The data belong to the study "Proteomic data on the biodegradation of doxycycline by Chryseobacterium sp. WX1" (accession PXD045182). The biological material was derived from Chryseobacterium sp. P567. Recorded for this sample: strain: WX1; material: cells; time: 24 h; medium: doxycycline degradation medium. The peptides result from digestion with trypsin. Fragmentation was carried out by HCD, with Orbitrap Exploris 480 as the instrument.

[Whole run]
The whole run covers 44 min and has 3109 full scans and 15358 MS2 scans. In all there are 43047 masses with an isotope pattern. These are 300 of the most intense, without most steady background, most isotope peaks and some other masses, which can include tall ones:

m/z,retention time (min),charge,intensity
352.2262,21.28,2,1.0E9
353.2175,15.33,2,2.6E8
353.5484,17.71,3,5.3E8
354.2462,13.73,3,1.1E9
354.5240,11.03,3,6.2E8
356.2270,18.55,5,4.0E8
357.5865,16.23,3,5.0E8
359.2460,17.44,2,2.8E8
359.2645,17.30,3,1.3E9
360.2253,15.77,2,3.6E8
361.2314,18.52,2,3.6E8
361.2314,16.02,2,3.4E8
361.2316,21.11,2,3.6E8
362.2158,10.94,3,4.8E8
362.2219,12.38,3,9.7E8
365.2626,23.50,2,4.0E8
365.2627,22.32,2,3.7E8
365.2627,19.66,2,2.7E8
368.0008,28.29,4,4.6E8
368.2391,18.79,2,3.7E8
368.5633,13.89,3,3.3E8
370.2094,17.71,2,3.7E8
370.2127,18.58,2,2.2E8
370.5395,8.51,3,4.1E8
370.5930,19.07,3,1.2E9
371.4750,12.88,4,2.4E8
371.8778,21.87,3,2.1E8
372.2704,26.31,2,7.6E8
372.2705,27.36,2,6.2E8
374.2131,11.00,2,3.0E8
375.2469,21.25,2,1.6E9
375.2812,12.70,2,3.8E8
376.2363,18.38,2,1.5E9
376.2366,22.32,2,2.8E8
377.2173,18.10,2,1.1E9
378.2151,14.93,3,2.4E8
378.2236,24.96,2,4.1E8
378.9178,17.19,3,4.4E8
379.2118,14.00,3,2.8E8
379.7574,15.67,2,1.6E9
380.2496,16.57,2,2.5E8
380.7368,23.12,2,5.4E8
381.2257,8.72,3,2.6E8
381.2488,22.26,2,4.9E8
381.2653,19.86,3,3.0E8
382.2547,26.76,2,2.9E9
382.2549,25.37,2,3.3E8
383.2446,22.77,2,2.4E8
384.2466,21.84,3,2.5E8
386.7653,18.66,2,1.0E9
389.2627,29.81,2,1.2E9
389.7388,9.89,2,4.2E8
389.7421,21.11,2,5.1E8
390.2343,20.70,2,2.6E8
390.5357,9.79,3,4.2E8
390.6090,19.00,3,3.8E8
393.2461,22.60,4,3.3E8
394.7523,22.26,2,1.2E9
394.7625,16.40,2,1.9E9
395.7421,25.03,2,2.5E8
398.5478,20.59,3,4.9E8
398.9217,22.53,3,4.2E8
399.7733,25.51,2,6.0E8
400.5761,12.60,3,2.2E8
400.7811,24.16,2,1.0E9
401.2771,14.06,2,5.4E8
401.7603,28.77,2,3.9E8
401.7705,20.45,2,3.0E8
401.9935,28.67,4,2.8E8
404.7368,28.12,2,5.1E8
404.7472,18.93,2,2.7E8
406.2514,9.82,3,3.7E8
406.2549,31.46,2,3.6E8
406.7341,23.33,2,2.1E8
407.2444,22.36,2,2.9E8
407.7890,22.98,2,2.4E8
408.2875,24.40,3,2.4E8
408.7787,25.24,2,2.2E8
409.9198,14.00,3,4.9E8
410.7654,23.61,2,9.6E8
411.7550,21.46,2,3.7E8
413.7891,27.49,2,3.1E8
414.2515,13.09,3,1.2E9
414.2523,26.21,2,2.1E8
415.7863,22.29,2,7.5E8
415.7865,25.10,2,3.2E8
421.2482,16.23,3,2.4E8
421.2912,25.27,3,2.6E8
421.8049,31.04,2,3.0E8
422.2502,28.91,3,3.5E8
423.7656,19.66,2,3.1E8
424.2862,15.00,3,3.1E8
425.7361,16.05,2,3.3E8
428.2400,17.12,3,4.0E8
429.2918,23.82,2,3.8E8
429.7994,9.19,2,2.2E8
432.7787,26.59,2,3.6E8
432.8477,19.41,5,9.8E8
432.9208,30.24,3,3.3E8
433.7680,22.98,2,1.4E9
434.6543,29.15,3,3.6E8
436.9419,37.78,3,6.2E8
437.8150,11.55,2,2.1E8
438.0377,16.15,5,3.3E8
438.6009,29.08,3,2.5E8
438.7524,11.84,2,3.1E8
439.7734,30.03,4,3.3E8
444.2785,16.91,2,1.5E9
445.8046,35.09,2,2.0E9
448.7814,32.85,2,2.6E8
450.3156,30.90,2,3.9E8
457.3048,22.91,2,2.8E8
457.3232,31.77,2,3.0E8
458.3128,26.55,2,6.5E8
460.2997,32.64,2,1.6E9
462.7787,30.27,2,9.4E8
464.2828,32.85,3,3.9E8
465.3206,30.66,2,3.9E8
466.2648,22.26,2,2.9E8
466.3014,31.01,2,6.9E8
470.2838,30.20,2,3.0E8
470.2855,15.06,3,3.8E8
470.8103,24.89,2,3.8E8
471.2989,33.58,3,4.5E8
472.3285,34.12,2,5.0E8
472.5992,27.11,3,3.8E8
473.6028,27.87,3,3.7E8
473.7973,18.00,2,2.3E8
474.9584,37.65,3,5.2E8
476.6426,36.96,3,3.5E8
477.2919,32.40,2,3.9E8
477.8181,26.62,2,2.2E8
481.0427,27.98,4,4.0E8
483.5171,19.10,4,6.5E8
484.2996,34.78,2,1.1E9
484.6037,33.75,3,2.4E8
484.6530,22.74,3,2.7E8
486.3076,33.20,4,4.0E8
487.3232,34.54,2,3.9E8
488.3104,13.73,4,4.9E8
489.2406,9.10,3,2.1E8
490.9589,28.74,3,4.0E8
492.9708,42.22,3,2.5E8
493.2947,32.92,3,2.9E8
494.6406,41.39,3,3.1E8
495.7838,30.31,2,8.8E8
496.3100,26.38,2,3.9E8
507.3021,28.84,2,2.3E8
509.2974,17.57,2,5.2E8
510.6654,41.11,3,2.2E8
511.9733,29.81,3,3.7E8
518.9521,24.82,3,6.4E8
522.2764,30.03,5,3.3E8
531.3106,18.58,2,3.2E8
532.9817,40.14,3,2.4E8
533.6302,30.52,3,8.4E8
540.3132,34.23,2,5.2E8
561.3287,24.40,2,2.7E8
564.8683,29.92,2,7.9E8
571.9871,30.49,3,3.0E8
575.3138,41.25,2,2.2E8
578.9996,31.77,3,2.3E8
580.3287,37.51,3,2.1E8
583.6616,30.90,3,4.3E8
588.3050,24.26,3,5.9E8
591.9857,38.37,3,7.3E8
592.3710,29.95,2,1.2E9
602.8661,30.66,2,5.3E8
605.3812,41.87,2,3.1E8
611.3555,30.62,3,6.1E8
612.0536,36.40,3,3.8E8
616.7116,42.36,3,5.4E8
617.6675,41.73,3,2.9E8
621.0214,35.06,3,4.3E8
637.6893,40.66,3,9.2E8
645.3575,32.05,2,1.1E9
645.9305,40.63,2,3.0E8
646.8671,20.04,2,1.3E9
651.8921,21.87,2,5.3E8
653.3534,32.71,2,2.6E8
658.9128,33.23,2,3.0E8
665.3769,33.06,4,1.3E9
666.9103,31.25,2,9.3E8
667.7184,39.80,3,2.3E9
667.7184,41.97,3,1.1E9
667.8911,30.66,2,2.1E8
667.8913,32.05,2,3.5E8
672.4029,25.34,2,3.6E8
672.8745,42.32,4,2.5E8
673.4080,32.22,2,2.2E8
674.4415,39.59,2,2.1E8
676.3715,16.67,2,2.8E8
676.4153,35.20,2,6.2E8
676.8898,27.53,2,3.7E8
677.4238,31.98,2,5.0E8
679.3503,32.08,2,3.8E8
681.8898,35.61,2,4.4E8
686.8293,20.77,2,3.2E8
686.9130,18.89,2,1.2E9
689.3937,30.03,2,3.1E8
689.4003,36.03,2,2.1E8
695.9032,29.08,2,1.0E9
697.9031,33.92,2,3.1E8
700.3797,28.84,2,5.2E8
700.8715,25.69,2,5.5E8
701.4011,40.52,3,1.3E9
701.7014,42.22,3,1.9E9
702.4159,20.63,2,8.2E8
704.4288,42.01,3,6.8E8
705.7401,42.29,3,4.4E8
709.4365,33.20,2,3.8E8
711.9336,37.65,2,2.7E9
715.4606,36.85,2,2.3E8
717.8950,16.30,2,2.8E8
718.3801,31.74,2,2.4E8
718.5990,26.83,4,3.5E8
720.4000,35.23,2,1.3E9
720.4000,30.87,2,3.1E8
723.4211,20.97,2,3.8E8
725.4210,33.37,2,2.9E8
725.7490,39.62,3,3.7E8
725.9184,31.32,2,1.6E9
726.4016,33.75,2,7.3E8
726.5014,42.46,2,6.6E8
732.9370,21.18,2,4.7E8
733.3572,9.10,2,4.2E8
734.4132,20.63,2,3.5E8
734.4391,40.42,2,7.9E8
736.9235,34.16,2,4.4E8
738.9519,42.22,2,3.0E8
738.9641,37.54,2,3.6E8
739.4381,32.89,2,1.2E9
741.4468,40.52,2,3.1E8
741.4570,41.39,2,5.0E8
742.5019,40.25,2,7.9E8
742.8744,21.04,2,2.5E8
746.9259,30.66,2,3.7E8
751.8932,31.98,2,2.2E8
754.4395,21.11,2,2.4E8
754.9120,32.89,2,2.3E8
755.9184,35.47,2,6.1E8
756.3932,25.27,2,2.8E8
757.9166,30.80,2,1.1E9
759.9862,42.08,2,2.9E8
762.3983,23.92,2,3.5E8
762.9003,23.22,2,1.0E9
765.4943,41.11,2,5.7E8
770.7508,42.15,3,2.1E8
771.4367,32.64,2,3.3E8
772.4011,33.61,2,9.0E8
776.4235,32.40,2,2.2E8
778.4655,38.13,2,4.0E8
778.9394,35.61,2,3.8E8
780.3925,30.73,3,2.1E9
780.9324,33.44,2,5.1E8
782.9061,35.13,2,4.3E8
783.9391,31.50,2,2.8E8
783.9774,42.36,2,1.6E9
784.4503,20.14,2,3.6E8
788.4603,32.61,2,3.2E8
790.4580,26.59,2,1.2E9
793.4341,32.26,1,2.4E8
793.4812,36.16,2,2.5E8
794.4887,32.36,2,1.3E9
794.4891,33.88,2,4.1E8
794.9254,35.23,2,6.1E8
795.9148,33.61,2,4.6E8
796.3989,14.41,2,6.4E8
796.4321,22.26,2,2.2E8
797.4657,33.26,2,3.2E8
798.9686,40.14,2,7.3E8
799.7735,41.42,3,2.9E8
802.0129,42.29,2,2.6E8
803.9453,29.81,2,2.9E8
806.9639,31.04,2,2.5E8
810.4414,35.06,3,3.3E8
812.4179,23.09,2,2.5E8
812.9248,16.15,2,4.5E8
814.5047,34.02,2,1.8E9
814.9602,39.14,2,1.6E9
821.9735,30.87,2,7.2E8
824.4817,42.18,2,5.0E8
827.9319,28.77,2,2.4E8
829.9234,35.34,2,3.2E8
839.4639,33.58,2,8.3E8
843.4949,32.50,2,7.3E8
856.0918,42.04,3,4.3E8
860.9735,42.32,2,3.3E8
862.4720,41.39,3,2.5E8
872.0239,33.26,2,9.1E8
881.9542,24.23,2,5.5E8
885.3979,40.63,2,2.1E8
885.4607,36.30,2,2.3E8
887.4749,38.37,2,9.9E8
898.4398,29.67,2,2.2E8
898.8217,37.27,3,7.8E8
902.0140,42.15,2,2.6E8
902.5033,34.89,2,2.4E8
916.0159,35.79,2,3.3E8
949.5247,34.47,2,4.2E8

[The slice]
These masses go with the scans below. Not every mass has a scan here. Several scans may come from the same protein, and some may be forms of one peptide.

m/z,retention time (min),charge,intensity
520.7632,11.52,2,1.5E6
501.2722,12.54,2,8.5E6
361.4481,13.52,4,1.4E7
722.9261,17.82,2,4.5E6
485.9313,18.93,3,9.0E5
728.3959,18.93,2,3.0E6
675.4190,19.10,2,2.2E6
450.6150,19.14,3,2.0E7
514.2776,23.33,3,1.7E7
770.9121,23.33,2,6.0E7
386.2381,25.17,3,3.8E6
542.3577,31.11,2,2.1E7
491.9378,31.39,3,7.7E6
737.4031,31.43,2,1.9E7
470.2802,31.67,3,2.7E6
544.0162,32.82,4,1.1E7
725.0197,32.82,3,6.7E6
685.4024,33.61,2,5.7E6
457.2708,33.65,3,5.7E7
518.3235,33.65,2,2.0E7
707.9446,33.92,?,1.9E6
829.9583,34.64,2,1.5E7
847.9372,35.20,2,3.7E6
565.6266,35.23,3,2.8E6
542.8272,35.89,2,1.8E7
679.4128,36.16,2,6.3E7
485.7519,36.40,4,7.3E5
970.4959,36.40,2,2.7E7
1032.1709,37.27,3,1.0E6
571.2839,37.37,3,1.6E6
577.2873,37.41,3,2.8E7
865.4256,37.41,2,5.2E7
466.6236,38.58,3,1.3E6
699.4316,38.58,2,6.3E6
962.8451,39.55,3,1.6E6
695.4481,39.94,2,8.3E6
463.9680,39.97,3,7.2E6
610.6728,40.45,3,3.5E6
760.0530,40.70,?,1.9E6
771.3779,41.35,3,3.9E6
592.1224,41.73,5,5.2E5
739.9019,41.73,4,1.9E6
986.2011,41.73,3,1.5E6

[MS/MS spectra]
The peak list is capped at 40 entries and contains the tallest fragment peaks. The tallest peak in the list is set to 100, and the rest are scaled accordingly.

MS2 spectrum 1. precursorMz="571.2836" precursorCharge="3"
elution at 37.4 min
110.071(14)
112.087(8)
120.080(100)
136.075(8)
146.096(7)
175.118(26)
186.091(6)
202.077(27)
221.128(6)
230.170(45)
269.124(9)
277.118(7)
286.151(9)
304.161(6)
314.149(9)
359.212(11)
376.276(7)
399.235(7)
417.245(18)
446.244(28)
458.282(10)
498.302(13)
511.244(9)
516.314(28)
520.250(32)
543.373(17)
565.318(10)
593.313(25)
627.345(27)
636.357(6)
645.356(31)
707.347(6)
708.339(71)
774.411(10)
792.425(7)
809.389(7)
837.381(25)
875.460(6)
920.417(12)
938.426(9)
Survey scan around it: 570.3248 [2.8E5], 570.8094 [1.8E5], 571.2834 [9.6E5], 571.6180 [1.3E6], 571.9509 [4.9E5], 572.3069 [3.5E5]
Fragment assignments:
112.087 → immonium R-NH3
120.080 → immonium F
175.118 → y1+
230.170 → intact tag
277.118 → internal FE
286.151 → y2-H2O+
304.161 → y2+
359.212 → b1+
399.235 → y3-H2O+
417.245 → y3+
446.244 → b2+
498.302 → y4-H2O+
516.314 → y4+
565.318 → a3+
593.313 → b3+
627.345 → y5-H2O+
645.356 → y5+
708.339 → b4+
774.411 → y6-H2O+
792.425 → y6+
809.389 → a5+
837.381 → b5+
875.460 → y7+
920.417 → b6+
First choice: (tmt)-ESFDET(-h2o)FEVLER
Conf.: likely
Alternative assignments: (tmt)-ESFDETFE(-h2o)VLER - unlikely; (tmt)-ESFDETFEVLE(-h2o)R - unlikely
The peaks do not settle the modification site.

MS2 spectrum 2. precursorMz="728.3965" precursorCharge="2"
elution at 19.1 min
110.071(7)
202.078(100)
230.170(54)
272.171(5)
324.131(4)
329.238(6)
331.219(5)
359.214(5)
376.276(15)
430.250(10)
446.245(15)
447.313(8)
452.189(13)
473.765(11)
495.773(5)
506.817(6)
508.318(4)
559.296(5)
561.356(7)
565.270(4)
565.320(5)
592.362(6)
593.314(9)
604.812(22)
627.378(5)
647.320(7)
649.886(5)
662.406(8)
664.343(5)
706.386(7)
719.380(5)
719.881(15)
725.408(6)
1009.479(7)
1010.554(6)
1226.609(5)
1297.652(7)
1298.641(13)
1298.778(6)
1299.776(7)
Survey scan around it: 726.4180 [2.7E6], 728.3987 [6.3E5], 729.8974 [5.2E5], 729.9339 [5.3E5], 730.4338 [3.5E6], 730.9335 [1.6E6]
Fragment assignments:
230.170 → intact tag
331.219 → b1+
376.276 → y1+
446.245 → b2+
447.313 → y2+
561.356 → y3+
647.320 → b4+
662.406 → y4+
719.881 → parent-NH3++
1009.479 → b7+
1010.554 → y7+
First choice: (tmt)-TDSNFTNAK(tmt)
Conf.: confident

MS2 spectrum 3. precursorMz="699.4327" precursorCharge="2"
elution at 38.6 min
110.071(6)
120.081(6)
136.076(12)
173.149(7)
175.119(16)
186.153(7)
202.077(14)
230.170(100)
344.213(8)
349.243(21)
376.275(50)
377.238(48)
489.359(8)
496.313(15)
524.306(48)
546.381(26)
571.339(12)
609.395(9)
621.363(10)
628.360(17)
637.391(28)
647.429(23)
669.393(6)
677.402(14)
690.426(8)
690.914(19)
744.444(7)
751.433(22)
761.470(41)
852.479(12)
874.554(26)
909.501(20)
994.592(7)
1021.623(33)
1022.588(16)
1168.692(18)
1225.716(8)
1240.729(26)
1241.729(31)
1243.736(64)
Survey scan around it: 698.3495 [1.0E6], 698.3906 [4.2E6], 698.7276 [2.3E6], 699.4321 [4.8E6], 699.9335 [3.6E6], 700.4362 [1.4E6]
Fragment assignments:
120.081 → immonium F
230.170 → intact tag
349.243 → a1+
376.275 → y1+
377.238 → b1+
489.359 → y2+
496.313 → a2+
524.306 → b2+
546.381 → y3+
609.395 → a3+
637.391 → b3+
647.429 → y4+
690.426 → parent-H2O++
690.914 → parent-NH3++
744.444 → y5-NH3+
751.433 → b4+
761.470 → y5+
852.479 → b5+
874.554 → y6+
909.501 → b6+
994.592 → a7+
1021.623 → y7+
1022.588 → b7+
First choice: (tmt)-FFINTGIK(tmt)
Conf.: confident

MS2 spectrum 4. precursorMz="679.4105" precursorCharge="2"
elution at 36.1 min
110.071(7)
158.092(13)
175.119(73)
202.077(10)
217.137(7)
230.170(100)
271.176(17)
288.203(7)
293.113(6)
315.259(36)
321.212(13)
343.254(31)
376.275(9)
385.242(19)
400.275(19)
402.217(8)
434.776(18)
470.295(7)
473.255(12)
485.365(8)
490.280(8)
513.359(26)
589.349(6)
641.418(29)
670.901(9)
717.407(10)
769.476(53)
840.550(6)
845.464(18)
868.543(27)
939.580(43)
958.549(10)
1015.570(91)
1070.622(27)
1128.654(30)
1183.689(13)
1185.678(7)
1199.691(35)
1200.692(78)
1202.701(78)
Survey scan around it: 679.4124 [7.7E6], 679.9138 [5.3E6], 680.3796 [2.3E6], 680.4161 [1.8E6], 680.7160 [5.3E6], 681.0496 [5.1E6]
Fragment assignments:
158.092 → y1-NH3+
175.119 → y1+
230.170 → intact tag
271.176 → y2-NH3+
288.203 → y2+
315.259 → a1+
343.254 → b1+
400.275 → b2+
402.217 → y3-NH3+
473.255 → y4-NH3+
485.365 → a3+
490.280 → y4+
513.359 → b3+
589.349 → y5+
641.418 → b4+
670.901 → parent-NH3++
717.407 → y6+
769.476 → b5+
840.550 → a6+
845.464 → y7+
868.543 → b6+
939.580 → b7+
958.549 → y8+
1015.570 → y9+
1070.622 → b8+
First choice: (tmt)-IGLQQVAMLR
Conf.: confident

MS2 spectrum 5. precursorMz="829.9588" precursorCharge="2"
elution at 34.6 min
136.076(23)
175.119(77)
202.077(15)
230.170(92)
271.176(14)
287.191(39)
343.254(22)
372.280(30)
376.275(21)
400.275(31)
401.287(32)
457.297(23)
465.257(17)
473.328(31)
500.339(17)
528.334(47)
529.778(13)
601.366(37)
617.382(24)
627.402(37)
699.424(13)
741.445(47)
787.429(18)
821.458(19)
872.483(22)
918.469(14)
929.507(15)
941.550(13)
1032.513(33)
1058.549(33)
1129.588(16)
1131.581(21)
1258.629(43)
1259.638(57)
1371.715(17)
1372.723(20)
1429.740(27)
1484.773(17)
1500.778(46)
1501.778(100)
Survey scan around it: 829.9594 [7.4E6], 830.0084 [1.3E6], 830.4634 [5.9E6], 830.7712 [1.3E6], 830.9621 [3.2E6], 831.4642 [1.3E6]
Fragment assignments:
175.119 → y1+
230.170 → intact tag
271.176 → y2-NH3+
287.191 → b1+
372.280 → a2+
400.275 → b2+
401.287 → y3+
457.297 → b3+
500.339 → a4+
528.334 → b4+
601.366 → y5+
627.402 → b5+
741.445 → b6+
787.429 → y7+
872.483 → b7+
918.469 → y8+
929.507 → b8+
1032.513 → y9+
1058.549 → b9+
1129.588 → b10+
1131.581 → y10+
1258.629 → b11+
1259.638 → y12+
1371.715 → b12+
1372.723 → y13+
First choice: (tmt)-GLGAVNMGEAELIR
Conf.: confident

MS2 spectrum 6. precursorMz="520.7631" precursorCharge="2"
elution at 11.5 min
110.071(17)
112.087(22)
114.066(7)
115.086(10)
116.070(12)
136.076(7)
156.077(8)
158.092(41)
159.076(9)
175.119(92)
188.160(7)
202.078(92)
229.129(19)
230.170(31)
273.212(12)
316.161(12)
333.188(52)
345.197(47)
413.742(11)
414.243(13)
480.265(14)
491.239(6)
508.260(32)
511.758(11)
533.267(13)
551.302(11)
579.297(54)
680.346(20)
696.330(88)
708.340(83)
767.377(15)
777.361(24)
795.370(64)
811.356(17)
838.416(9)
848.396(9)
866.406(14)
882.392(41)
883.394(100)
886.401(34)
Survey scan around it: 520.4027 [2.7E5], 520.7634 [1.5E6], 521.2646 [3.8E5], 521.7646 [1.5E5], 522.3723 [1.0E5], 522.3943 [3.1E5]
Fragment assignments:
112.087 → immonium R-NH3
136.076 → immonium Y
158.092 → y1-NH3+
159.076 → internal SA
175.119 → y1+
229.129 → y2-NH3+
230.170 → intact tag
316.161 → y3-NH3+
333.188 → y3+
345.197 → b1+
480.265 → a2+
508.260 → b2+
511.758 → parent-H2O++
533.267 → y5+
551.302 → a3+
579.297 → b3+
680.346 → a4+
696.330 → y6+
708.340 → b4+
767.377 → a5+
777.361 → b5-H2O+
795.370 → b5+
838.416 → a6+
848.396 → b6-H2O+
866.406 → b6+
First choice: (tmt)-DYAESAR
Conf.: confident

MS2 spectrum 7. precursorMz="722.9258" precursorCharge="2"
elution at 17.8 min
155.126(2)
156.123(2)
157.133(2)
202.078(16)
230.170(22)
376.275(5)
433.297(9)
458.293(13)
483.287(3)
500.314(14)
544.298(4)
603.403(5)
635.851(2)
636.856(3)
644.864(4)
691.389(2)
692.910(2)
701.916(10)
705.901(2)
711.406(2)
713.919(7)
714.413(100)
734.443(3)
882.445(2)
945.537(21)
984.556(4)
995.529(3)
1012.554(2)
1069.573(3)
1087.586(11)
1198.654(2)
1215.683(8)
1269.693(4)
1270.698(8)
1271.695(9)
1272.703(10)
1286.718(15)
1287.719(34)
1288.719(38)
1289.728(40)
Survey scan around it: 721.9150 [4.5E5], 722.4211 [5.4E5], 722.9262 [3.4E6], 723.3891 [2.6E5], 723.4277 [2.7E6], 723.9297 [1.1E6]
Fragment assignments:
230.170 → intact tag
376.275 → y1+
433.297 → y2+
483.287 → b3-NH3+
500.314 → b3+
603.403 → y4+
711.406 → b5+
713.919 → parent-H2O++
714.413 → parent-NH3++
734.443 → y5+
882.445 → b7-NH3+
945.537 → y7+
984.556 → a8+
995.529 → b8-NH3+
1012.554 → b8+
1069.573 → b9+
First choice: (tmt)-GGRPNMGIGK(tmt)
Conf.: confident

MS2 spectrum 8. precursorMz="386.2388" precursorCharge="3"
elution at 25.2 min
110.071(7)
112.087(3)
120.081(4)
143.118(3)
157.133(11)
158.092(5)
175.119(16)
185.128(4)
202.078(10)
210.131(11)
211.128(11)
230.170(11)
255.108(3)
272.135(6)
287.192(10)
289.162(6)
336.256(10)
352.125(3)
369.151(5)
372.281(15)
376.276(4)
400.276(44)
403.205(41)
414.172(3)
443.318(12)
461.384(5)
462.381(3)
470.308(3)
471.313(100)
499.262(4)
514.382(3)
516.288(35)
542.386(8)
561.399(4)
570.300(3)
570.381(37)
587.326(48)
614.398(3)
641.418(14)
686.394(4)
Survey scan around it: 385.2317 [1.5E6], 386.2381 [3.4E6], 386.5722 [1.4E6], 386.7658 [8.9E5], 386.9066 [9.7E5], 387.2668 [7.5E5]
Fragment assignments:
112.087 → immonium R-NH3
157.133 → internal IA-CO
158.092 → y1-NH3+
175.119 → y1+
185.128 → internal IA
230.170 → intact tag
272.135 → y2-NH3+
287.192 → b1+
289.162 → y2+
372.281 → a2+
400.276 → b2+
403.205 → y3+
443.318 → a3+
471.313 → b3+
499.262 → y4-NH3+
516.288 → y4+
542.386 → a4+
570.300 → y5-NH3+
570.381 → b4+
587.326 → y5+
641.418 → b5+
686.394 → y6+
First choice: (tmt)-GIAVALNNR
Conf.: confident

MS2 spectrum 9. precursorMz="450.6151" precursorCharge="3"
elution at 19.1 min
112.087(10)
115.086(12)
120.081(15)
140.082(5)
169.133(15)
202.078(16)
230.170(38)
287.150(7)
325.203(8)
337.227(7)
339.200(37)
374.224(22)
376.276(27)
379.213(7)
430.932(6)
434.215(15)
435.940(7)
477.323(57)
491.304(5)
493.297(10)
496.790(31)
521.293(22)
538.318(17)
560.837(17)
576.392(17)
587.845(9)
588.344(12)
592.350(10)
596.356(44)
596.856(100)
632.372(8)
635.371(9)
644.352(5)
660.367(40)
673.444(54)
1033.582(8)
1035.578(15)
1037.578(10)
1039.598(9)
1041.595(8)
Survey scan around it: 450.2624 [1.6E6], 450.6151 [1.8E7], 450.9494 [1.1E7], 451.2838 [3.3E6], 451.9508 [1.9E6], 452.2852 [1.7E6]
Fragment assignments:
112.087 → immonium R-NH3
120.081 → immonium F
230.170 → intact tag
337.227 → y4++
339.200 → b4++
374.224 → b2+
376.276 → y1+
379.213 → b5-NH3++
477.323 → y2+
493.297 → a3+
521.293 → b3+
576.392 → y3+
660.367 → b4-NH3+
673.444 → y4+
First choice: (tmt)-GSFRPVTK(tmt)
Conf.: confident

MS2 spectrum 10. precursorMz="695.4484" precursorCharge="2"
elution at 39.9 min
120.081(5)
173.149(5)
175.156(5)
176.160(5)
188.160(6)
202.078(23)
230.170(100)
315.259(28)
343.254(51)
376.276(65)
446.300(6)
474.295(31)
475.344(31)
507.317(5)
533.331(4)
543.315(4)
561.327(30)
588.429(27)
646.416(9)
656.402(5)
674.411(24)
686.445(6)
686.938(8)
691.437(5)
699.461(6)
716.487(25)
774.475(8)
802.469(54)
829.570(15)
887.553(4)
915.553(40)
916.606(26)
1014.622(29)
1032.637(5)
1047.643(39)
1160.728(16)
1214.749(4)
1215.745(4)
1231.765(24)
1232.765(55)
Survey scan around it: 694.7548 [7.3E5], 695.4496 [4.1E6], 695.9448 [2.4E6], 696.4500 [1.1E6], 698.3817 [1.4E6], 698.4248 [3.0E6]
Fragment assignments:
230.170 → intact tag
315.259 → a1+
343.254 → b1+
376.276 → y1+
446.300 → a2+
474.295 → b2+
475.344 → y2+
533.331 → a3+
543.315 → b3-H2O+
561.327 → b3+
588.429 → y3+
646.416 → a4+
656.402 → b4-H2O+
674.411 → b4+
686.445 → parent-H2O++
686.938 → parent-NH3++
699.461 → y4-NH3+
716.487 → y4+
774.475 → a5+
802.469 → b5+
829.570 → y5+
887.553 → a6+
915.553 → b6+
916.606 → y6+
1014.622 → b7+
1047.643 → y7+
First choice: (tmt)-LMSLQLVK(tmt)
Conf.: confident

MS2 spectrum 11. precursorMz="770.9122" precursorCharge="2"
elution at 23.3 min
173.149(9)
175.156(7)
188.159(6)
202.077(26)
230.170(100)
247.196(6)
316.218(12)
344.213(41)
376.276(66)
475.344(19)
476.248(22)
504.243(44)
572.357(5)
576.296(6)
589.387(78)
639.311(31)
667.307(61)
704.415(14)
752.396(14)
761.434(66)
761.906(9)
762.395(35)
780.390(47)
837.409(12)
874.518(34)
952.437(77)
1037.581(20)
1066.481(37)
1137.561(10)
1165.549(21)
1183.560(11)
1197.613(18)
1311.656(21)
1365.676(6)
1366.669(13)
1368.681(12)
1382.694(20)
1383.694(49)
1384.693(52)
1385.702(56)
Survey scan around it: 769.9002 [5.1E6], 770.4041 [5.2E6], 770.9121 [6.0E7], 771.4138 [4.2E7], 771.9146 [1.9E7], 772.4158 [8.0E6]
Fragment assignments:
230.170 → intact tag
316.218 → a1+
344.213 → b1+
376.276 → y1+
475.344 → y2+
476.248 → a2+
504.243 → b2+
572.357 → y3-NH3+
589.387 → y3+
639.311 → a3+
667.307 → b3+
704.415 → y4+
752.396 → a4+
761.434 → y5+
761.906 → parent-H2O++
762.395 → parent-NH3++
780.390 → b4+
837.409 → b5+
874.518 → y6+
952.437 → b6+
1037.581 → y7+
1066.481 → b7+
1137.561 → a8+
1165.549 → b8+
1197.613 → y8+
First choice: (tmt)-NC(cam)YIGDNVK(tmt)
Conf.: confident

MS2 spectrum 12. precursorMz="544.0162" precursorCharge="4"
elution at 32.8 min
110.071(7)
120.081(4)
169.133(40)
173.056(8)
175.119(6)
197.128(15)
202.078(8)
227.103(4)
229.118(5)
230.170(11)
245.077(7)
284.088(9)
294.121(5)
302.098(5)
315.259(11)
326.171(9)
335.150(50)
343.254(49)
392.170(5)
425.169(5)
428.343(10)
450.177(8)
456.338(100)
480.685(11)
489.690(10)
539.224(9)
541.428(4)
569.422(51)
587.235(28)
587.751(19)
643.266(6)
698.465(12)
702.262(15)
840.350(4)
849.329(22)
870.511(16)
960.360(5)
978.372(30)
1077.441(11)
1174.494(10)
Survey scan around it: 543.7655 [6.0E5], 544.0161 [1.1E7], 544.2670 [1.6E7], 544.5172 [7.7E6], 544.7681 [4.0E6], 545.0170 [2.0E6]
Fragment assignments:
110.071 → immonium H
120.081 → immonium F
169.133 → internal PV-CO
173.056 → internal GD
175.119 → y1+
197.128 → internal PV
227.103 → internal EP
229.118 → internal VE
230.170 → intact tag
245.077 → internal DE
284.088 → internal EGD-H2O
294.121 → y4++
302.098 → internal EGD
315.259 → a1+
326.171 → internal EPV
335.150 → y2+
343.254 → b1+
392.170 → y9+++
425.169 → y6++
428.343 → a2+
450.177 → y3+
456.338 → b2+
480.685 → y7-H2O++
489.690 → y7++
539.224 → y8++
541.428 → a3+
569.422 → b3+
587.235 → y4+
587.751 → y9++
643.266 → y10-H2O++
698.465 → b4+
702.262 → y5+
849.329 → y6+
870.511 → b6+
960.360 → y7-H2O+
978.372 → y7+
1077.441 → y8+
1174.494 → y9+
First choice: (tmt)-LIIEGDEPVEFDHDC(cam)R
Conf.: confident

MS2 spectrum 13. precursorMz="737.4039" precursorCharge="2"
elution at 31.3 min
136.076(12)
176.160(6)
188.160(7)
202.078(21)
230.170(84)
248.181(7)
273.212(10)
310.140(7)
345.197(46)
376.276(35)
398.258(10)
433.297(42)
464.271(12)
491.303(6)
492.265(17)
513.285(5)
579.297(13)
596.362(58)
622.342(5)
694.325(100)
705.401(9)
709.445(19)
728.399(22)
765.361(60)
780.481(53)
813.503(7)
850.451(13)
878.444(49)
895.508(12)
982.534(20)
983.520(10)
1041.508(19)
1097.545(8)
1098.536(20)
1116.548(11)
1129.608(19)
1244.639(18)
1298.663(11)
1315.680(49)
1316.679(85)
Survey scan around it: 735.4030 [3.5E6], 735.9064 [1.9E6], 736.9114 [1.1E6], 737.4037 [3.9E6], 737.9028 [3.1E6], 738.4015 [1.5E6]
Fragment assignments:
136.076 → immonium Y
230.170 → intact tag
345.197 → b1+
376.276 → y1+
433.297 → y2+
464.271 → a2+
492.265 → b2+
579.297 → b3+
596.362 → y3+
694.325 → b4+
709.445 → y4+
728.399 → parent-H2O++
765.361 → b5+
780.481 → y5+
850.451 → a6+
878.444 → b6+
895.508 → y6+
982.534 → y7+
1041.508 → b7+
1098.536 → b8+
1129.608 → y8+
First choice: (tmt)-DFSDAIYGK(tmt)
Conf.: confident

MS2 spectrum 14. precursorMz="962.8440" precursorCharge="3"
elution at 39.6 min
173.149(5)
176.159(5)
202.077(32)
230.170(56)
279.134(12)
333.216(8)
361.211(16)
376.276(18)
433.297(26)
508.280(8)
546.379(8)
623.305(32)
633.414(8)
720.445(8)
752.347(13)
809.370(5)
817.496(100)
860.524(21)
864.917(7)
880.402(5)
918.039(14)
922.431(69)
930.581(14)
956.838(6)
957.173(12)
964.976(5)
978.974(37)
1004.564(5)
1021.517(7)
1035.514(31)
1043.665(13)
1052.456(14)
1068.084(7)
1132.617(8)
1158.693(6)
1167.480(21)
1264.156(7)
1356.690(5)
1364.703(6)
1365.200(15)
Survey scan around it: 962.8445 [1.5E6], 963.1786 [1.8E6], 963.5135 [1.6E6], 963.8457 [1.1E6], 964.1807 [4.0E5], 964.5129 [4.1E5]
Fragment assignments:
230.170 → intact tag
333.216 → a1+
361.211 → b1+
376.276 → y1+
433.297 → y2+
508.280 → b2+
546.379 → y3+
623.305 → b3+
633.414 → y4+
720.445 → y5+
752.347 → b4+
809.370 → b5+
817.496 → y6+
860.524 → y12++
864.917 → b12++
880.402 → b6+
918.039 → y13++
922.431 → b13++
930.581 → y7+
956.838 → parent-H2O+++
957.173 → parent-NH3+++
978.974 → b14++
1035.514 → b15++
1043.665 → y8+
1052.456 → b8+
1068.084 → y17++
1132.617 → y18++
1158.693 → y9+
1167.480 → b9+
First choice: (tmt)-MFDEGAGDDFGK(tmt)DIIPSSIGK(tmt)
Conf.: confident

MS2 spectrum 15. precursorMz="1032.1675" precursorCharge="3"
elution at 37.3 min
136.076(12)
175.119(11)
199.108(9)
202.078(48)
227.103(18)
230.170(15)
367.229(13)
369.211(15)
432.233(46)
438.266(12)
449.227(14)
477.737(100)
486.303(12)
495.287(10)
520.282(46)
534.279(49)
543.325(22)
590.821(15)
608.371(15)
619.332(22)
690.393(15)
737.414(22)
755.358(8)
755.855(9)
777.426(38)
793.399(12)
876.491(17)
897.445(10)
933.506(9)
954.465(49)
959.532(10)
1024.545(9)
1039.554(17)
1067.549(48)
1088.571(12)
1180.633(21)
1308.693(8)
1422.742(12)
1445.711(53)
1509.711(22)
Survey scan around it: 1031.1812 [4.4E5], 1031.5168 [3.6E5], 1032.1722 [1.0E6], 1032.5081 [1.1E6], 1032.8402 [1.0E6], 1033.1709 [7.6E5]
Fragment assignments:
136.076 → immonium Y
175.119 → y1+
199.108 → internal PT
227.103 → internal PE
230.170 → intact tag
367.229 → b1+
369.211 → b5++
438.266 → b2+
449.227 → b6++
477.737 → b7++
486.303 → y4+
495.287 → b3+
534.279 → b8++
543.325 → y5+
590.821 → b9++
608.371 → b4+
619.332 → b10++
690.393 → y6+
737.414 → b5+
755.358 → y13++
755.855 → y13++ isotope
777.426 → y7+
793.399 → b13++
876.491 → y8+
897.445 → b6+
954.465 → b7+
1039.554 → a8+
1067.549 → b8+
1180.633 → b9+
1308.693 → b11+
1422.742 → b12+
1445.711 → y13-CH4SO+
1509.711 → y13+
First choice: (tmt)-HAGLEC(cam)GIIGANYPEM(ox)EMVSFGPTIR
Conf.: possible
Alternative assignments: (tmt)-HAGLEC(cam)GIIGANYPEMEM(ox)VSFGPTIR - unlikely
The peaks do not settle the modification site.

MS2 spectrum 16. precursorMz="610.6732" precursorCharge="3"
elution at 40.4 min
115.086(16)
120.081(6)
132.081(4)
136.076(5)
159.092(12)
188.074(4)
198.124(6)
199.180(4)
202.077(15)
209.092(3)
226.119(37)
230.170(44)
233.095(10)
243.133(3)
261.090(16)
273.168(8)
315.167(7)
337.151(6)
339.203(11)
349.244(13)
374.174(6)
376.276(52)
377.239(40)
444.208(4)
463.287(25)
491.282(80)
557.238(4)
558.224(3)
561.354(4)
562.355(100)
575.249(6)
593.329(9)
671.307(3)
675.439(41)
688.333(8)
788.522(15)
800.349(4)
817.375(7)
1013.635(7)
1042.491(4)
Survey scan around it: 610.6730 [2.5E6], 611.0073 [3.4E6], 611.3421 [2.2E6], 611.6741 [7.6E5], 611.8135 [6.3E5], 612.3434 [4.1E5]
Fragment assignments:
159.092 → immonium W
198.124 → internal PQ-CO
226.119 → internal PQ
230.170 → intact tag
233.095 → a2+
243.133 → internal EL
261.090 → b2+
273.168 → y2-NH3++
315.167 → internal LSN
339.203 → internal PQI
374.174 → b3+
376.276 → y1+
444.208 → internal ELSN
557.238 → b5-H2O+
558.224 → b5-NH3+
562.355 → y2+
575.249 → b5+
671.307 → b6-NH3+
675.439 → y3+
688.333 → b6+
788.522 → y4+
800.349 → b7-NH3+
817.375 → b7+
1013.635 → y6+
1042.491 → b9+
First choice: MELSNIEPQIIWK(tmt)
Conf.: confident

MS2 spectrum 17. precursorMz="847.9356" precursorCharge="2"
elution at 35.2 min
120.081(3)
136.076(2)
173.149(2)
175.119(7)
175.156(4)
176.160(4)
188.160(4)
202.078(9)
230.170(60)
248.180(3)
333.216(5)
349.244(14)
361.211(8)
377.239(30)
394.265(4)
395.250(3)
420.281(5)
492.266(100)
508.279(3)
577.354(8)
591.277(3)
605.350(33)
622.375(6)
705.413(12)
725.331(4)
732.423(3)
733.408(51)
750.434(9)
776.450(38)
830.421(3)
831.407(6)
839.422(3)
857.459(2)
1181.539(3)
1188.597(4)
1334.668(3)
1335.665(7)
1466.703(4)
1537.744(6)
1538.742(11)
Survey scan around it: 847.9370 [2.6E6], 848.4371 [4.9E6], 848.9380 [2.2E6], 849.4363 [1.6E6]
Fragment assignments:
120.081 → immonium F
175.119 → y1+
230.170 → intact tag
333.216 → a1+
361.211 → b1+
508.279 → b2+
725.331 → b4+
839.422 → parent-NH3++
857.459 → y8+
1334.668 → y12+
First choice: (tmt)-MFGC(cam)LGNNGINIR
Conf.: probable

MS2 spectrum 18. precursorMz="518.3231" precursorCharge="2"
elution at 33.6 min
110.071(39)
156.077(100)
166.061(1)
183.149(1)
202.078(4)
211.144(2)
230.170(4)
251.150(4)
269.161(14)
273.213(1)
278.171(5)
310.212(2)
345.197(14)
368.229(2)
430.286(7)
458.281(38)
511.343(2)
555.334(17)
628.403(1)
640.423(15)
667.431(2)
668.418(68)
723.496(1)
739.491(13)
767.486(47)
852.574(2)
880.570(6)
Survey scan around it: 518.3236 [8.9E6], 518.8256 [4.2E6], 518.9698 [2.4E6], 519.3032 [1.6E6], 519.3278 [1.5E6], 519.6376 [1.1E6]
Fragment assignments:
110.071 → immonium H
156.077 → y1+
183.149 → internal LP-CO
211.144 → internal LP
230.170 → intact tag
251.150 → y2-H2O+
269.161 → y2+
310.212 → internal PIV
345.197 → b1+
368.229 → y3+
430.286 → a2+
458.281 → b2+
555.334 → b3+
640.423 → a4+
668.418 → b4+
739.491 → a5+
767.486 → b5+
852.574 → a6+
880.570 → b6+
First choice: (tmt)-DLPIVIH
Conf.: confident

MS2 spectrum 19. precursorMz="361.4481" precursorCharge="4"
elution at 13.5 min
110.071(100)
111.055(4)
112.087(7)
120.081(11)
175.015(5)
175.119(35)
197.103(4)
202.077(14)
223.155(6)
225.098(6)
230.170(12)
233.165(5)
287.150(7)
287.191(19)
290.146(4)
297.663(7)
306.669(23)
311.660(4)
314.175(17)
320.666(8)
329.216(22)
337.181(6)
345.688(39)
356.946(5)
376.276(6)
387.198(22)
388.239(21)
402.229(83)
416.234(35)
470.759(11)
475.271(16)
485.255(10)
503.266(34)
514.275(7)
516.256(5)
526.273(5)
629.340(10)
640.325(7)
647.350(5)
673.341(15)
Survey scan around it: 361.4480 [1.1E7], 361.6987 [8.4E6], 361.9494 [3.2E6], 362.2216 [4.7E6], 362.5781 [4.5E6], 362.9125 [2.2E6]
Fragment assignments:
110.071 → immonium H
112.087 → immonium R-NH3
120.081 → immonium F
175.119 → y1+
197.103 → internal SH-CO
225.098 → internal SH
230.170 → intact tag
287.191 → b1+
290.146 → y2+
311.660 → b4-H2O++
314.175 → y7+++
320.666 → b4++
345.688 → y5++
356.946 → parent-H2O++++
387.198 → y3+
388.239 → a2+
402.229 → y6++
416.234 → b2+
470.759 → y7++
475.271 → a3+
485.255 → b3-H2O+
503.266 → b3+
514.275 → y8++
516.256 → internal FRPD
526.273 → y4-NH3+
640.325 → b4+
673.341 → y5-NH3+
First choice: (tmt)-GESHIFRPDR
Conf.: possible
Alternative assignments: (tmt)-GESHLFRPDR - possible
Mass alone cannot separate the I and L versions.

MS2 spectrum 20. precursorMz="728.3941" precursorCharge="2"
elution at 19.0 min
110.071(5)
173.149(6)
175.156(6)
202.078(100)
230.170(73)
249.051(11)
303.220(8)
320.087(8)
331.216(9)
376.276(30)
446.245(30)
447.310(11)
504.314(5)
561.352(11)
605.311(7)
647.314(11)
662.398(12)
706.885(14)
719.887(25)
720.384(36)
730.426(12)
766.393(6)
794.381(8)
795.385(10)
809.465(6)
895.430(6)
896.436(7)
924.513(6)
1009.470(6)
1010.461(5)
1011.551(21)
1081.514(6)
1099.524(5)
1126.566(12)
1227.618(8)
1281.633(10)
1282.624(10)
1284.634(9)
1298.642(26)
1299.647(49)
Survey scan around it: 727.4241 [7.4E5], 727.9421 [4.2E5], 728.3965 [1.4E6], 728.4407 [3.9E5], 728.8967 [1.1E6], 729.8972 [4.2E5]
Same precursor as scan 2 and at about the same time. The peaks in common include scan 2's b1+, b2+, b4+, b7+, y1+, y2+, y3+ and y4+.
Fragment assignments:
230.170 → intact tag
303.220 → a1+
331.216 → b1+
376.276 → y1+
446.245 → b2+
447.310 → y2+
561.352 → y3+
647.314 → b4+
662.398 → y4+
719.887 → parent-NH3++
720.384 → parent-NH3++ isotope
766.393 → a5+
794.381 → b5+
809.465 → y5+
895.430 → b6+
1009.470 → b7+
First choice: (tmt)-TDSNFTNAK(tmt)
Conf.: confident

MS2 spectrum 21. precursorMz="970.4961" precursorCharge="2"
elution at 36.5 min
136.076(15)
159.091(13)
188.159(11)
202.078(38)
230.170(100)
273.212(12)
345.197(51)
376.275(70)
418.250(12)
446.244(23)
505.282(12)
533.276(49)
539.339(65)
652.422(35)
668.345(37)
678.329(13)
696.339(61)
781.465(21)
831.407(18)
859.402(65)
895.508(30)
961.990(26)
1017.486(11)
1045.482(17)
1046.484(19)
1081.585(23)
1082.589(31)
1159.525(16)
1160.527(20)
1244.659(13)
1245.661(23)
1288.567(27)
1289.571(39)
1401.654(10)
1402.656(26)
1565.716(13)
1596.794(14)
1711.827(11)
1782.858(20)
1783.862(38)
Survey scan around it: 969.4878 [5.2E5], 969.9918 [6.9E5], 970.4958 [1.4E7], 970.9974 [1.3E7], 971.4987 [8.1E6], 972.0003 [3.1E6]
Fragment assignments:
136.076 → immonium Y
159.091 → immonium W
230.170 → intact tag
345.197 → b1+
376.275 → y1+
418.250 → a2+
446.244 → b2+
505.282 → a3+
533.276 → b3+
539.339 → y2+
652.422 → y3+
668.345 → a4+
678.329 → b4-H2O+
696.339 → b4+
781.465 → y4+
831.407 → a5+
859.402 → b5+
895.508 → y5+
961.990 → parent-NH3++
1017.486 → a6+
1045.482 → b6+
1046.484 → b6+ isotope
1081.585 → y6+
1159.525 → b7+
1160.527 → b7+ isotope
1244.659 → y7+
1288.567 → b8+
1289.571 → b8+ isotope
1401.654 → b9+
First choice: (tmt)-DTSYYWNELYK(tmt)
Conf.: confident

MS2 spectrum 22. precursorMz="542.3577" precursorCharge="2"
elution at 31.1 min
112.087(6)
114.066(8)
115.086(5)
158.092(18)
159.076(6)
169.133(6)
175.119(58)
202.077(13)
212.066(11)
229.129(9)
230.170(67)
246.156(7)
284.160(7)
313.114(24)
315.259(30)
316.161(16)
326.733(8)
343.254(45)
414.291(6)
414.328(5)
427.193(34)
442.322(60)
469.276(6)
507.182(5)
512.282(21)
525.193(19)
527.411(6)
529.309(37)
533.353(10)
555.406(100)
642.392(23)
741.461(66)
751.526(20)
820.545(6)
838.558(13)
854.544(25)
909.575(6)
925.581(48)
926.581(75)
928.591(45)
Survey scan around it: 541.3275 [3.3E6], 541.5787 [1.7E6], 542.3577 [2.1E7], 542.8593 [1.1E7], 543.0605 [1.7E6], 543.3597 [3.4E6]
Fragment assignments:
112.087 → immonium R-NH3
158.092 → y1-NH3+
159.076 → internal SA
175.119 → y1+
229.129 → y2-NH3+
230.170 → intact tag
246.156 → y2+
284.160 → internal PVS
315.259 → a1+
316.161 → y3-NH3+
343.254 → b1+
414.328 → a2+
442.322 → b2+
512.282 → y5-NH3+
527.411 → a3+
529.309 → y5+
533.353 → parent-H2O++
555.406 → b3+
642.392 → y6+
741.461 → y7+
751.526 → b5+
820.545 → b6-H2O+
838.558 → b6+
First choice: (tmt)-IVIPVSAR
Conf.: confident

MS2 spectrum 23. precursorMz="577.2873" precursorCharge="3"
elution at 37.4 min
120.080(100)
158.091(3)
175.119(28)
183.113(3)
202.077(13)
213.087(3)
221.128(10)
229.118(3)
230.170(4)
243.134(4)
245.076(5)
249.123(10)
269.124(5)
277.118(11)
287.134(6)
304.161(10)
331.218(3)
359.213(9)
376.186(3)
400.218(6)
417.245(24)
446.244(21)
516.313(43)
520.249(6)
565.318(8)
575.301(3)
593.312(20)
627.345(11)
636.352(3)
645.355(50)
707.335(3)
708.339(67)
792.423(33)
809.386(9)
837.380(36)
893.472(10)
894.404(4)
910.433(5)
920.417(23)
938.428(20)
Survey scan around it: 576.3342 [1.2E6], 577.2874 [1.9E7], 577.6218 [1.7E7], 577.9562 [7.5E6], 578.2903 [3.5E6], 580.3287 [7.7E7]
Fragment assignments:
120.080 → immonium F
158.091 → y1-NH3+
175.119 → y1+
221.128 → internal TF-CO
229.118 → internal EV
230.170 → intact tag
243.134 → internal LE
245.076 → internal DE
249.123 → internal TF
277.118 → internal FE
287.134 → y2-NH3+
304.161 → y2+
331.218 → a1+
359.213 → b1+
376.186 → internal FEV
400.218 → y3-NH3+
417.245 → y3+
446.244 → b2+
516.313 → y4+
565.318 → a3+
575.301 → b3-H2O+
593.312 → b3+
627.345 → y5-H2O+
645.355 → y5+
708.339 → b4+
792.423 → y6+
809.386 → a5+
837.380 → b5+
893.472 → y7+
910.433 → a6+
920.417 → b6-H2O+
938.428 → b6+
First choice: (tmt)-ESFDETFEVLER
Conf.: confident

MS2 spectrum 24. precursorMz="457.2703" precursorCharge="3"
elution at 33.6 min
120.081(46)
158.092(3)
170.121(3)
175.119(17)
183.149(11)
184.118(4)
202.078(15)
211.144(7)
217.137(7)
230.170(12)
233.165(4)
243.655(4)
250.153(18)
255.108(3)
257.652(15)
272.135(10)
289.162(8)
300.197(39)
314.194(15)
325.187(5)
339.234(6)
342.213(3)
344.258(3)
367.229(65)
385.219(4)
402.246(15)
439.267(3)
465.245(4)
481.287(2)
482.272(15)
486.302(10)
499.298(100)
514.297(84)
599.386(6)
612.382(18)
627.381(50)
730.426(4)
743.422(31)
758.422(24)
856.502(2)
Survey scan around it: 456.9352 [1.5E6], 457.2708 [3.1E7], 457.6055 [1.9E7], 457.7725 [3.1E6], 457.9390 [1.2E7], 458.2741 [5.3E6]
Fragment assignments:
120.081 → immonium F
158.092 → y1-NH3+
175.119 → y1+
183.149 → internal LP-CO
184.118 → b1++
211.144 → internal LP
230.170 → intact tag
250.153 → y4++
257.652 → b2++
272.135 → y2-NH3+
289.162 → y2+
314.194 → b3++
325.187 → internal PLN
339.234 → a1+
367.229 → b1+
385.219 → y3-NH3+
402.246 → y3+
481.287 → y4-H2O+
482.272 → y4-NH3+
486.302 → a2+
499.298 → y4+
514.297 → b2+
599.386 → a3+
612.382 → y5+
627.381 → b3+
730.426 → a4+
743.422 → y6+
758.422 → b4+
856.502 → y7+
First choice: (tmt)-HFIMLPLNR
Conf.: confident

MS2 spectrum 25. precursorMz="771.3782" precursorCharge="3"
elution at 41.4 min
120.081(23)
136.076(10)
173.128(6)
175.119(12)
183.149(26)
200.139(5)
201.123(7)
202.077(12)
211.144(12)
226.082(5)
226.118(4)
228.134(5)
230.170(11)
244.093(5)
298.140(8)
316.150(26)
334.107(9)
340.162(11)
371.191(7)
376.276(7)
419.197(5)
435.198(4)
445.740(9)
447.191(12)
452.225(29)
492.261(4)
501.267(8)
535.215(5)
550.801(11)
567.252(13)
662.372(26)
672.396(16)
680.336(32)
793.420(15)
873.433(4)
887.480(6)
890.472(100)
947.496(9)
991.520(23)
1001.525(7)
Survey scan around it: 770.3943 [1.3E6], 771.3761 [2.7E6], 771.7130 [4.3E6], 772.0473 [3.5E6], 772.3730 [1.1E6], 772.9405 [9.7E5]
Fragment assignments:
120.081 → immonium F
136.076 → immonium Y
173.128 → a2+
175.119 → y1+
183.149 → internal PI-CO
200.139 → internal IN-CO
201.123 → b2+
211.144 → internal PI
226.082 → internal EN-H2O
228.134 → internal IN
244.093 → internal EN
298.140 → b3-H2O+
316.150 → b3+
334.107 → internal SDM
419.197 → a4+
435.198 → y3-NH3+
445.740 → y7++
447.191 → b4+
452.225 → y3+
567.252 → y4+
680.336 → y5+
793.420 → y6+
890.472 → y7+
991.520 → y8+
First choice: ISDMINSGFENITPILDNYR
Conf.: confident

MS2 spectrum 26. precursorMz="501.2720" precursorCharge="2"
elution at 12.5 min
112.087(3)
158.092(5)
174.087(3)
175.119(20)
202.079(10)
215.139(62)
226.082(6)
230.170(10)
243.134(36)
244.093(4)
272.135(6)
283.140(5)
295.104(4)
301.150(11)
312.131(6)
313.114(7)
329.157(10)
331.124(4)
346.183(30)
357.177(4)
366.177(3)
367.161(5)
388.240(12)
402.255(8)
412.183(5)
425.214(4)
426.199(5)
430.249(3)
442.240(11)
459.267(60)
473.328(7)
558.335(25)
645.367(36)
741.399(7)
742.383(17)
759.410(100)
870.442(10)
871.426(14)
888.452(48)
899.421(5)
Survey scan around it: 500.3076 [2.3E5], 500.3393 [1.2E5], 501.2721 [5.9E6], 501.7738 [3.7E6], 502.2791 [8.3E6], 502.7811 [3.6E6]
Fragment assignments:
112.087 → immonium R-NH3
158.092 → y1-NH3+
175.119 → y1+
215.139 → a2+
226.082 → internal EN-H2O
243.134 → b2+
244.093 → internal EN
272.135 → y2-NH3+
283.140 → internal NSV-H2O
301.150 → internal NSV
313.114 → internal ENS-H2O
329.157 → y3-NH3+
331.124 → internal ENS
346.183 → y3+
357.177 → b3+
426.199 → b4-H2O+
442.240 → y4-NH3+
459.267 → y4+
558.335 → y5+
645.367 → y6+
741.399 → y7-H2O+
742.383 → y7-NH3+
759.410 → y7+
870.442 → y8-H2O+
871.426 → y8-NH3+
888.452 → y8+
First choice: IENSVIGNR
Conf.: confident

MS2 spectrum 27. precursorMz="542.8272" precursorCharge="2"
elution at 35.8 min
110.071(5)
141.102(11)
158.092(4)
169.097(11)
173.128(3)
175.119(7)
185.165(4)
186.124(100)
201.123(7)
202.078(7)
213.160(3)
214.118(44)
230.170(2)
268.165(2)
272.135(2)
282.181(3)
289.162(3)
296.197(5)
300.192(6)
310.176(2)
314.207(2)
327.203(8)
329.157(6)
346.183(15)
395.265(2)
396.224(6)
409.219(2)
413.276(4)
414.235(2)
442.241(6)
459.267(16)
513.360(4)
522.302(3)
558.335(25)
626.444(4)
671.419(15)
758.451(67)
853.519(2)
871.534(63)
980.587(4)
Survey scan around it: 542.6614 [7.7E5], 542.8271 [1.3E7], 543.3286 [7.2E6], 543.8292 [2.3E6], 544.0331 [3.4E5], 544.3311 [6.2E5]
Fragment assignments:
158.092 → y1-NH3+
173.128 → internal IS-CO
175.119 → y1+
185.165 → internal VI-CO
186.124 → a2+
201.123 → internal IS
213.160 → internal VI
214.118 → b2+
272.135 → y3-NH3+
282.181 → internal VIS-H2O
289.162 → y3+
296.197 → internal ISI-H2O
300.192 → internal VIS
310.176 → b3-NH3+
314.207 → internal ISI
327.203 → b3+
329.157 → y4-NH3+
346.183 → y4+
396.224 → b4-H2O+
413.276 → internal VISI
414.235 → b4+
442.241 → y5-NH3+
459.267 → y5+
558.335 → y6+
671.419 → y7+
758.451 → y8+
853.519 → b9+
871.534 → y9+
First choice: NVISIVLGGGR
Conf.: confident

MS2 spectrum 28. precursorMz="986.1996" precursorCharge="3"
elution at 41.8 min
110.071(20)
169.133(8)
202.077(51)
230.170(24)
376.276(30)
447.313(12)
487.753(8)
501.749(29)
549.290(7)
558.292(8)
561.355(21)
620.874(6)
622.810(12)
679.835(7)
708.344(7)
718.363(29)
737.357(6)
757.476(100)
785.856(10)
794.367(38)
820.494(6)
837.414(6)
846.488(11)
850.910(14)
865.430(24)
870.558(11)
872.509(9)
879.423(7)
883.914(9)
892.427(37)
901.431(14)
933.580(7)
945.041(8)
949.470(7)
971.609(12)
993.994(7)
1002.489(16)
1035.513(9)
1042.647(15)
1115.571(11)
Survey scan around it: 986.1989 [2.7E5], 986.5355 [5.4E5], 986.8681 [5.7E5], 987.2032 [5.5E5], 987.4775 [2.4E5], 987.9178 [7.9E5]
Fragment assignments:
110.071 → immonium H
230.170 → intact tag
376.276 → y1+
447.313 → y2+
501.749 → b6++
549.290 → b7-H2O++
558.292 → b7++
561.355 → y3+
622.810 → b8++
679.835 → b9++
708.344 → b10++
718.363 → b4+
757.476 → y5+
785.856 → b12-NH3++
794.367 → b12++
850.910 → b13++
865.430 → b5+
870.558 → y6+
892.427 → b14-H2O++
901.431 → b14++
949.470 → b15-NH3++
971.609 → y7+
1002.489 → b6+
1035.513 → b17-NH3++
1042.647 → y8+
1115.571 → b7+
First choice: (tmt)-EMLDFHIENGGDLTIATIPVNAK(tmt)
Conf.: confident

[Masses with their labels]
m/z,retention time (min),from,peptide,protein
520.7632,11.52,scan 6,(tmt)-DYAESAR,holA
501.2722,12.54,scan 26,IENSVIGNR,Glucose-1-phosphate adenylyltransferase (A0A411DL60)
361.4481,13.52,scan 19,(tmt)-GESHIFRPDR (I or L uncertain),DNA 3'-5' helicase (A0A411DSE8)
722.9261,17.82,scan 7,(tmt)-GGRPNMGIGK(tmt),Glucose-1-phosphate adenylyltransferase (A0A411DL60)
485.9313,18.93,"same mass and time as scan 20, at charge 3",(tmt)-TDSNFTNAK(tmt),Aspartate kinase (A0A1N7LQG4)
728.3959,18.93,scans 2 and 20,(tmt)-TDSNFTNAK(tmt),Aspartate kinase (A0A1N7LQG4)
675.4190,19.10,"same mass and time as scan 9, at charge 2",(tmt)-GSFRPVTK(tmt),TonB-dependent receptor (A0A5R9PLA4)
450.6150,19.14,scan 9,(tmt)-GSFRPVTK(tmt),TonB-dependent receptor (A0A5R9PLA4)
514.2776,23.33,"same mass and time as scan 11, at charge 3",(tmt)-NC(cam)YIGDNVK(tmt),Glucose-1-phosphate adenylyltransferase (A0A411DL60)
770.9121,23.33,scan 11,(tmt)-NC(cam)YIGDNVK(tmt),Glucose-1-phosphate adenylyltransferase (A0A411DL60)
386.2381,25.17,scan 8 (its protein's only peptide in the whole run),(tmt)-GIAVALNNR,Thiamine biosynthesis protein ThiS (A0A0N1KSH9) (rests on one peptide)
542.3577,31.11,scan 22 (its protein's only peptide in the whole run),(tmt)-IVIPVSAR,PorT family protein (A0A411DII0) (rests on one peptide)
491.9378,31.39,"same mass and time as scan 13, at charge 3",(tmt)-DFSDAIYGK(tmt),TonB-dependent receptor (A0A5R9PLA4)
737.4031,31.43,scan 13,(tmt)-DFSDAIYGK(tmt),TonB-dependent receptor (A0A5R9PLA4)
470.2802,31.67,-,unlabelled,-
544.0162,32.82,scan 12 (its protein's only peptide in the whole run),(tmt)-LIIEGDEPVEFDHDC(cam)R,Succinate dehydrogenase/fumarate reductase iron-sulfur subunit (A0A411DJE8) (rests on one peptide)
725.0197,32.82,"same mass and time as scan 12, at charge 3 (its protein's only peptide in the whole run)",(tmt)-LIIEGDEPVEFDHDC(cam)R,Succinate dehydrogenase/fumarate reductase iron-sulfur subunit (A0A411DJE8) (rests on one peptide)
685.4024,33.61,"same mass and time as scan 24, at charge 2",(tmt)-HFIMLPLNR,Decarboxylase (A0A0N0IUN8)
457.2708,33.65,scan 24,(tmt)-HFIMLPLNR,Decarboxylase (A0A0N0IUN8)
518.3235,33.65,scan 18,(tmt)-DLPIVIH,TatD family hydrolase (A0AAJ1R6K5)
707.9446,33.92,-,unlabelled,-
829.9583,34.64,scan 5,(tmt)-GLGAVNMGEAELIR,holA
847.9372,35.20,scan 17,(tmt)-MFGC(cam)LGNNGINIR,Aspartate kinase (A0A1N7LQG4)
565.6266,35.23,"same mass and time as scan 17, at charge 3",(tmt)-MFGC(cam)LGNNGINIR,Aspartate kinase (A0A1N7LQG4)
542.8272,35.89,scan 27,NVISIVLGGGR,Glucose-1-phosphate adenylyltransferase (A0A411DL60)
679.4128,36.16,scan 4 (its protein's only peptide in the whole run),(tmt)-IGLQQVAMLR,DUF885 domain-containing protein (A0A411DRY4) (rests on one peptide)
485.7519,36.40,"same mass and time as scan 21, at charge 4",(tmt)-DTSYYWNELYK(tmt),Decarboxylase (A0A0N0IUN8)
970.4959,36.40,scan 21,(tmt)-DTSYYWNELYK(tmt),Decarboxylase (A0A0N0IUN8)
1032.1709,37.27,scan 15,(tmt)-HAGLEC(cam)GIIGANYPEM(ox)EMVSFGPTIR (site uncertain),Cytosol non-specific dipeptidase (A0A411DQ37)
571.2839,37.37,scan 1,(tmt)-ESFDET(-h2o)FEVLER (site uncertain),TatD family hydrolase (A0AAJ1R6K5)
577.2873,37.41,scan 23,(tmt)-ESFDETFEVLER,TatD family hydrolase (A0AAJ1R6K5)
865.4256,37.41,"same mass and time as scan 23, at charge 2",(tmt)-ESFDETFEVLER,TatD family hydrolase (A0AAJ1R6K5)
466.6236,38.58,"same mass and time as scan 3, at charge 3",(tmt)-FFINTGIK(tmt),Decarboxylase (A0A0N0IUN8)
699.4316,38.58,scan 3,(tmt)-FFINTGIK(tmt),Decarboxylase (A0A0N0IUN8)
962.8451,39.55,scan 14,(tmt)-MFDEGAGDDFGK(tmt)DIIPSSIGK(tmt),Glucose-1-phosphate adenylyltransferase (A0A411DL60)
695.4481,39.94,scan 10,(tmt)-LMSLQLVK(tmt),TonB-dependent receptor (A0A5R9PLA4)
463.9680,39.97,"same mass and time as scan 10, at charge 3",(tmt)-LMSLQLVK(tmt),TonB-dependent receptor (A0A5R9PLA4)
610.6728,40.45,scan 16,MELSNIEPQIIWK(tmt),Cytosol non-specific dipeptidase (A0A411DQ37)
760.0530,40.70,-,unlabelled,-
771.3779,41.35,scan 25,ISDMINSGFENITPILDNYR,Decarboxylase (A0A0N0IUN8)
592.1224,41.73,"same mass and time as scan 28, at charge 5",(tmt)-EMLDFHIENGGDLTIATIPVNAK(tmt),Glucose-1-phosphate adenylyltransferase (A0A411DL60)
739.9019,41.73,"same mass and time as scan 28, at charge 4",(tmt)-EMLDFHIENGGDLTIATIPVNAK(tmt),Glucose-1-phosphate adenylyltransferase (A0A411DL60)
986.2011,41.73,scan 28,(tmt)-EMLDFHIENGGDLTIATIPVNAK(tmt),Glucose-1-phosphate adenylyltransferase (A0A411DL60)

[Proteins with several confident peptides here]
- Scans 1, 18 and 23: 2 peptides of TatD family hydrolase (QX233_21545, A0AAJ1R6K5, Chryseobacterium gambrini). These scans cover residues 123-129 and 132-143 of its 255 residues.
- Scans 2, 17 and 20: 2 peptides of Aspartate kinase (SAMN05421785_102425, A0A1N7LQG4, Chryseobacterium gambrini). These scans cover residues 152-160 and 417-429 of its 814 residues.
- Scans 3, 21, 24 and 25: 4 peptides of Decarboxylase (AOB46_17755, A0A0N0IUN8, Chryseobacterium indologenes). These scans cover residues 142-161, 223-241 and 353-361 of its 464 residues.
- Scans 5 and 6: 2 peptides of DNA polymerase III subunit delta (holA, A0A411DKW2, Chryseobacterium indologenes). These scans cover residues 287-293 and 316-329 of its 345 residues.
- Scans 7, 11, 14, 26, 27 and 28: 6 peptides of Glucose-1-phosphate adenylyltransferase (EU348_07535, A0A411DL60, Chryseobacterium indologenes). These scans cover residues 4-14, 135-157, 220-240, 316-324, 356-365 and 377-385 of its 422 residues.
- Scans 9, 10 and 13: 3 peptides of TonB-dependent receptor (EG352_21410, A0A5R9PLA4, Chryseobacterium indologenes). These scans cover residues 57-65, 210-217 and 249-256 of its 475 residues.
- Scans 15 and 16: 2 peptides of Cytosol non-specific dipeptidase (EU348_15410, A0A411DQ37, Chryseobacterium indologenes). These scans cover residues 1-13 and 424-449 of its 480 residues.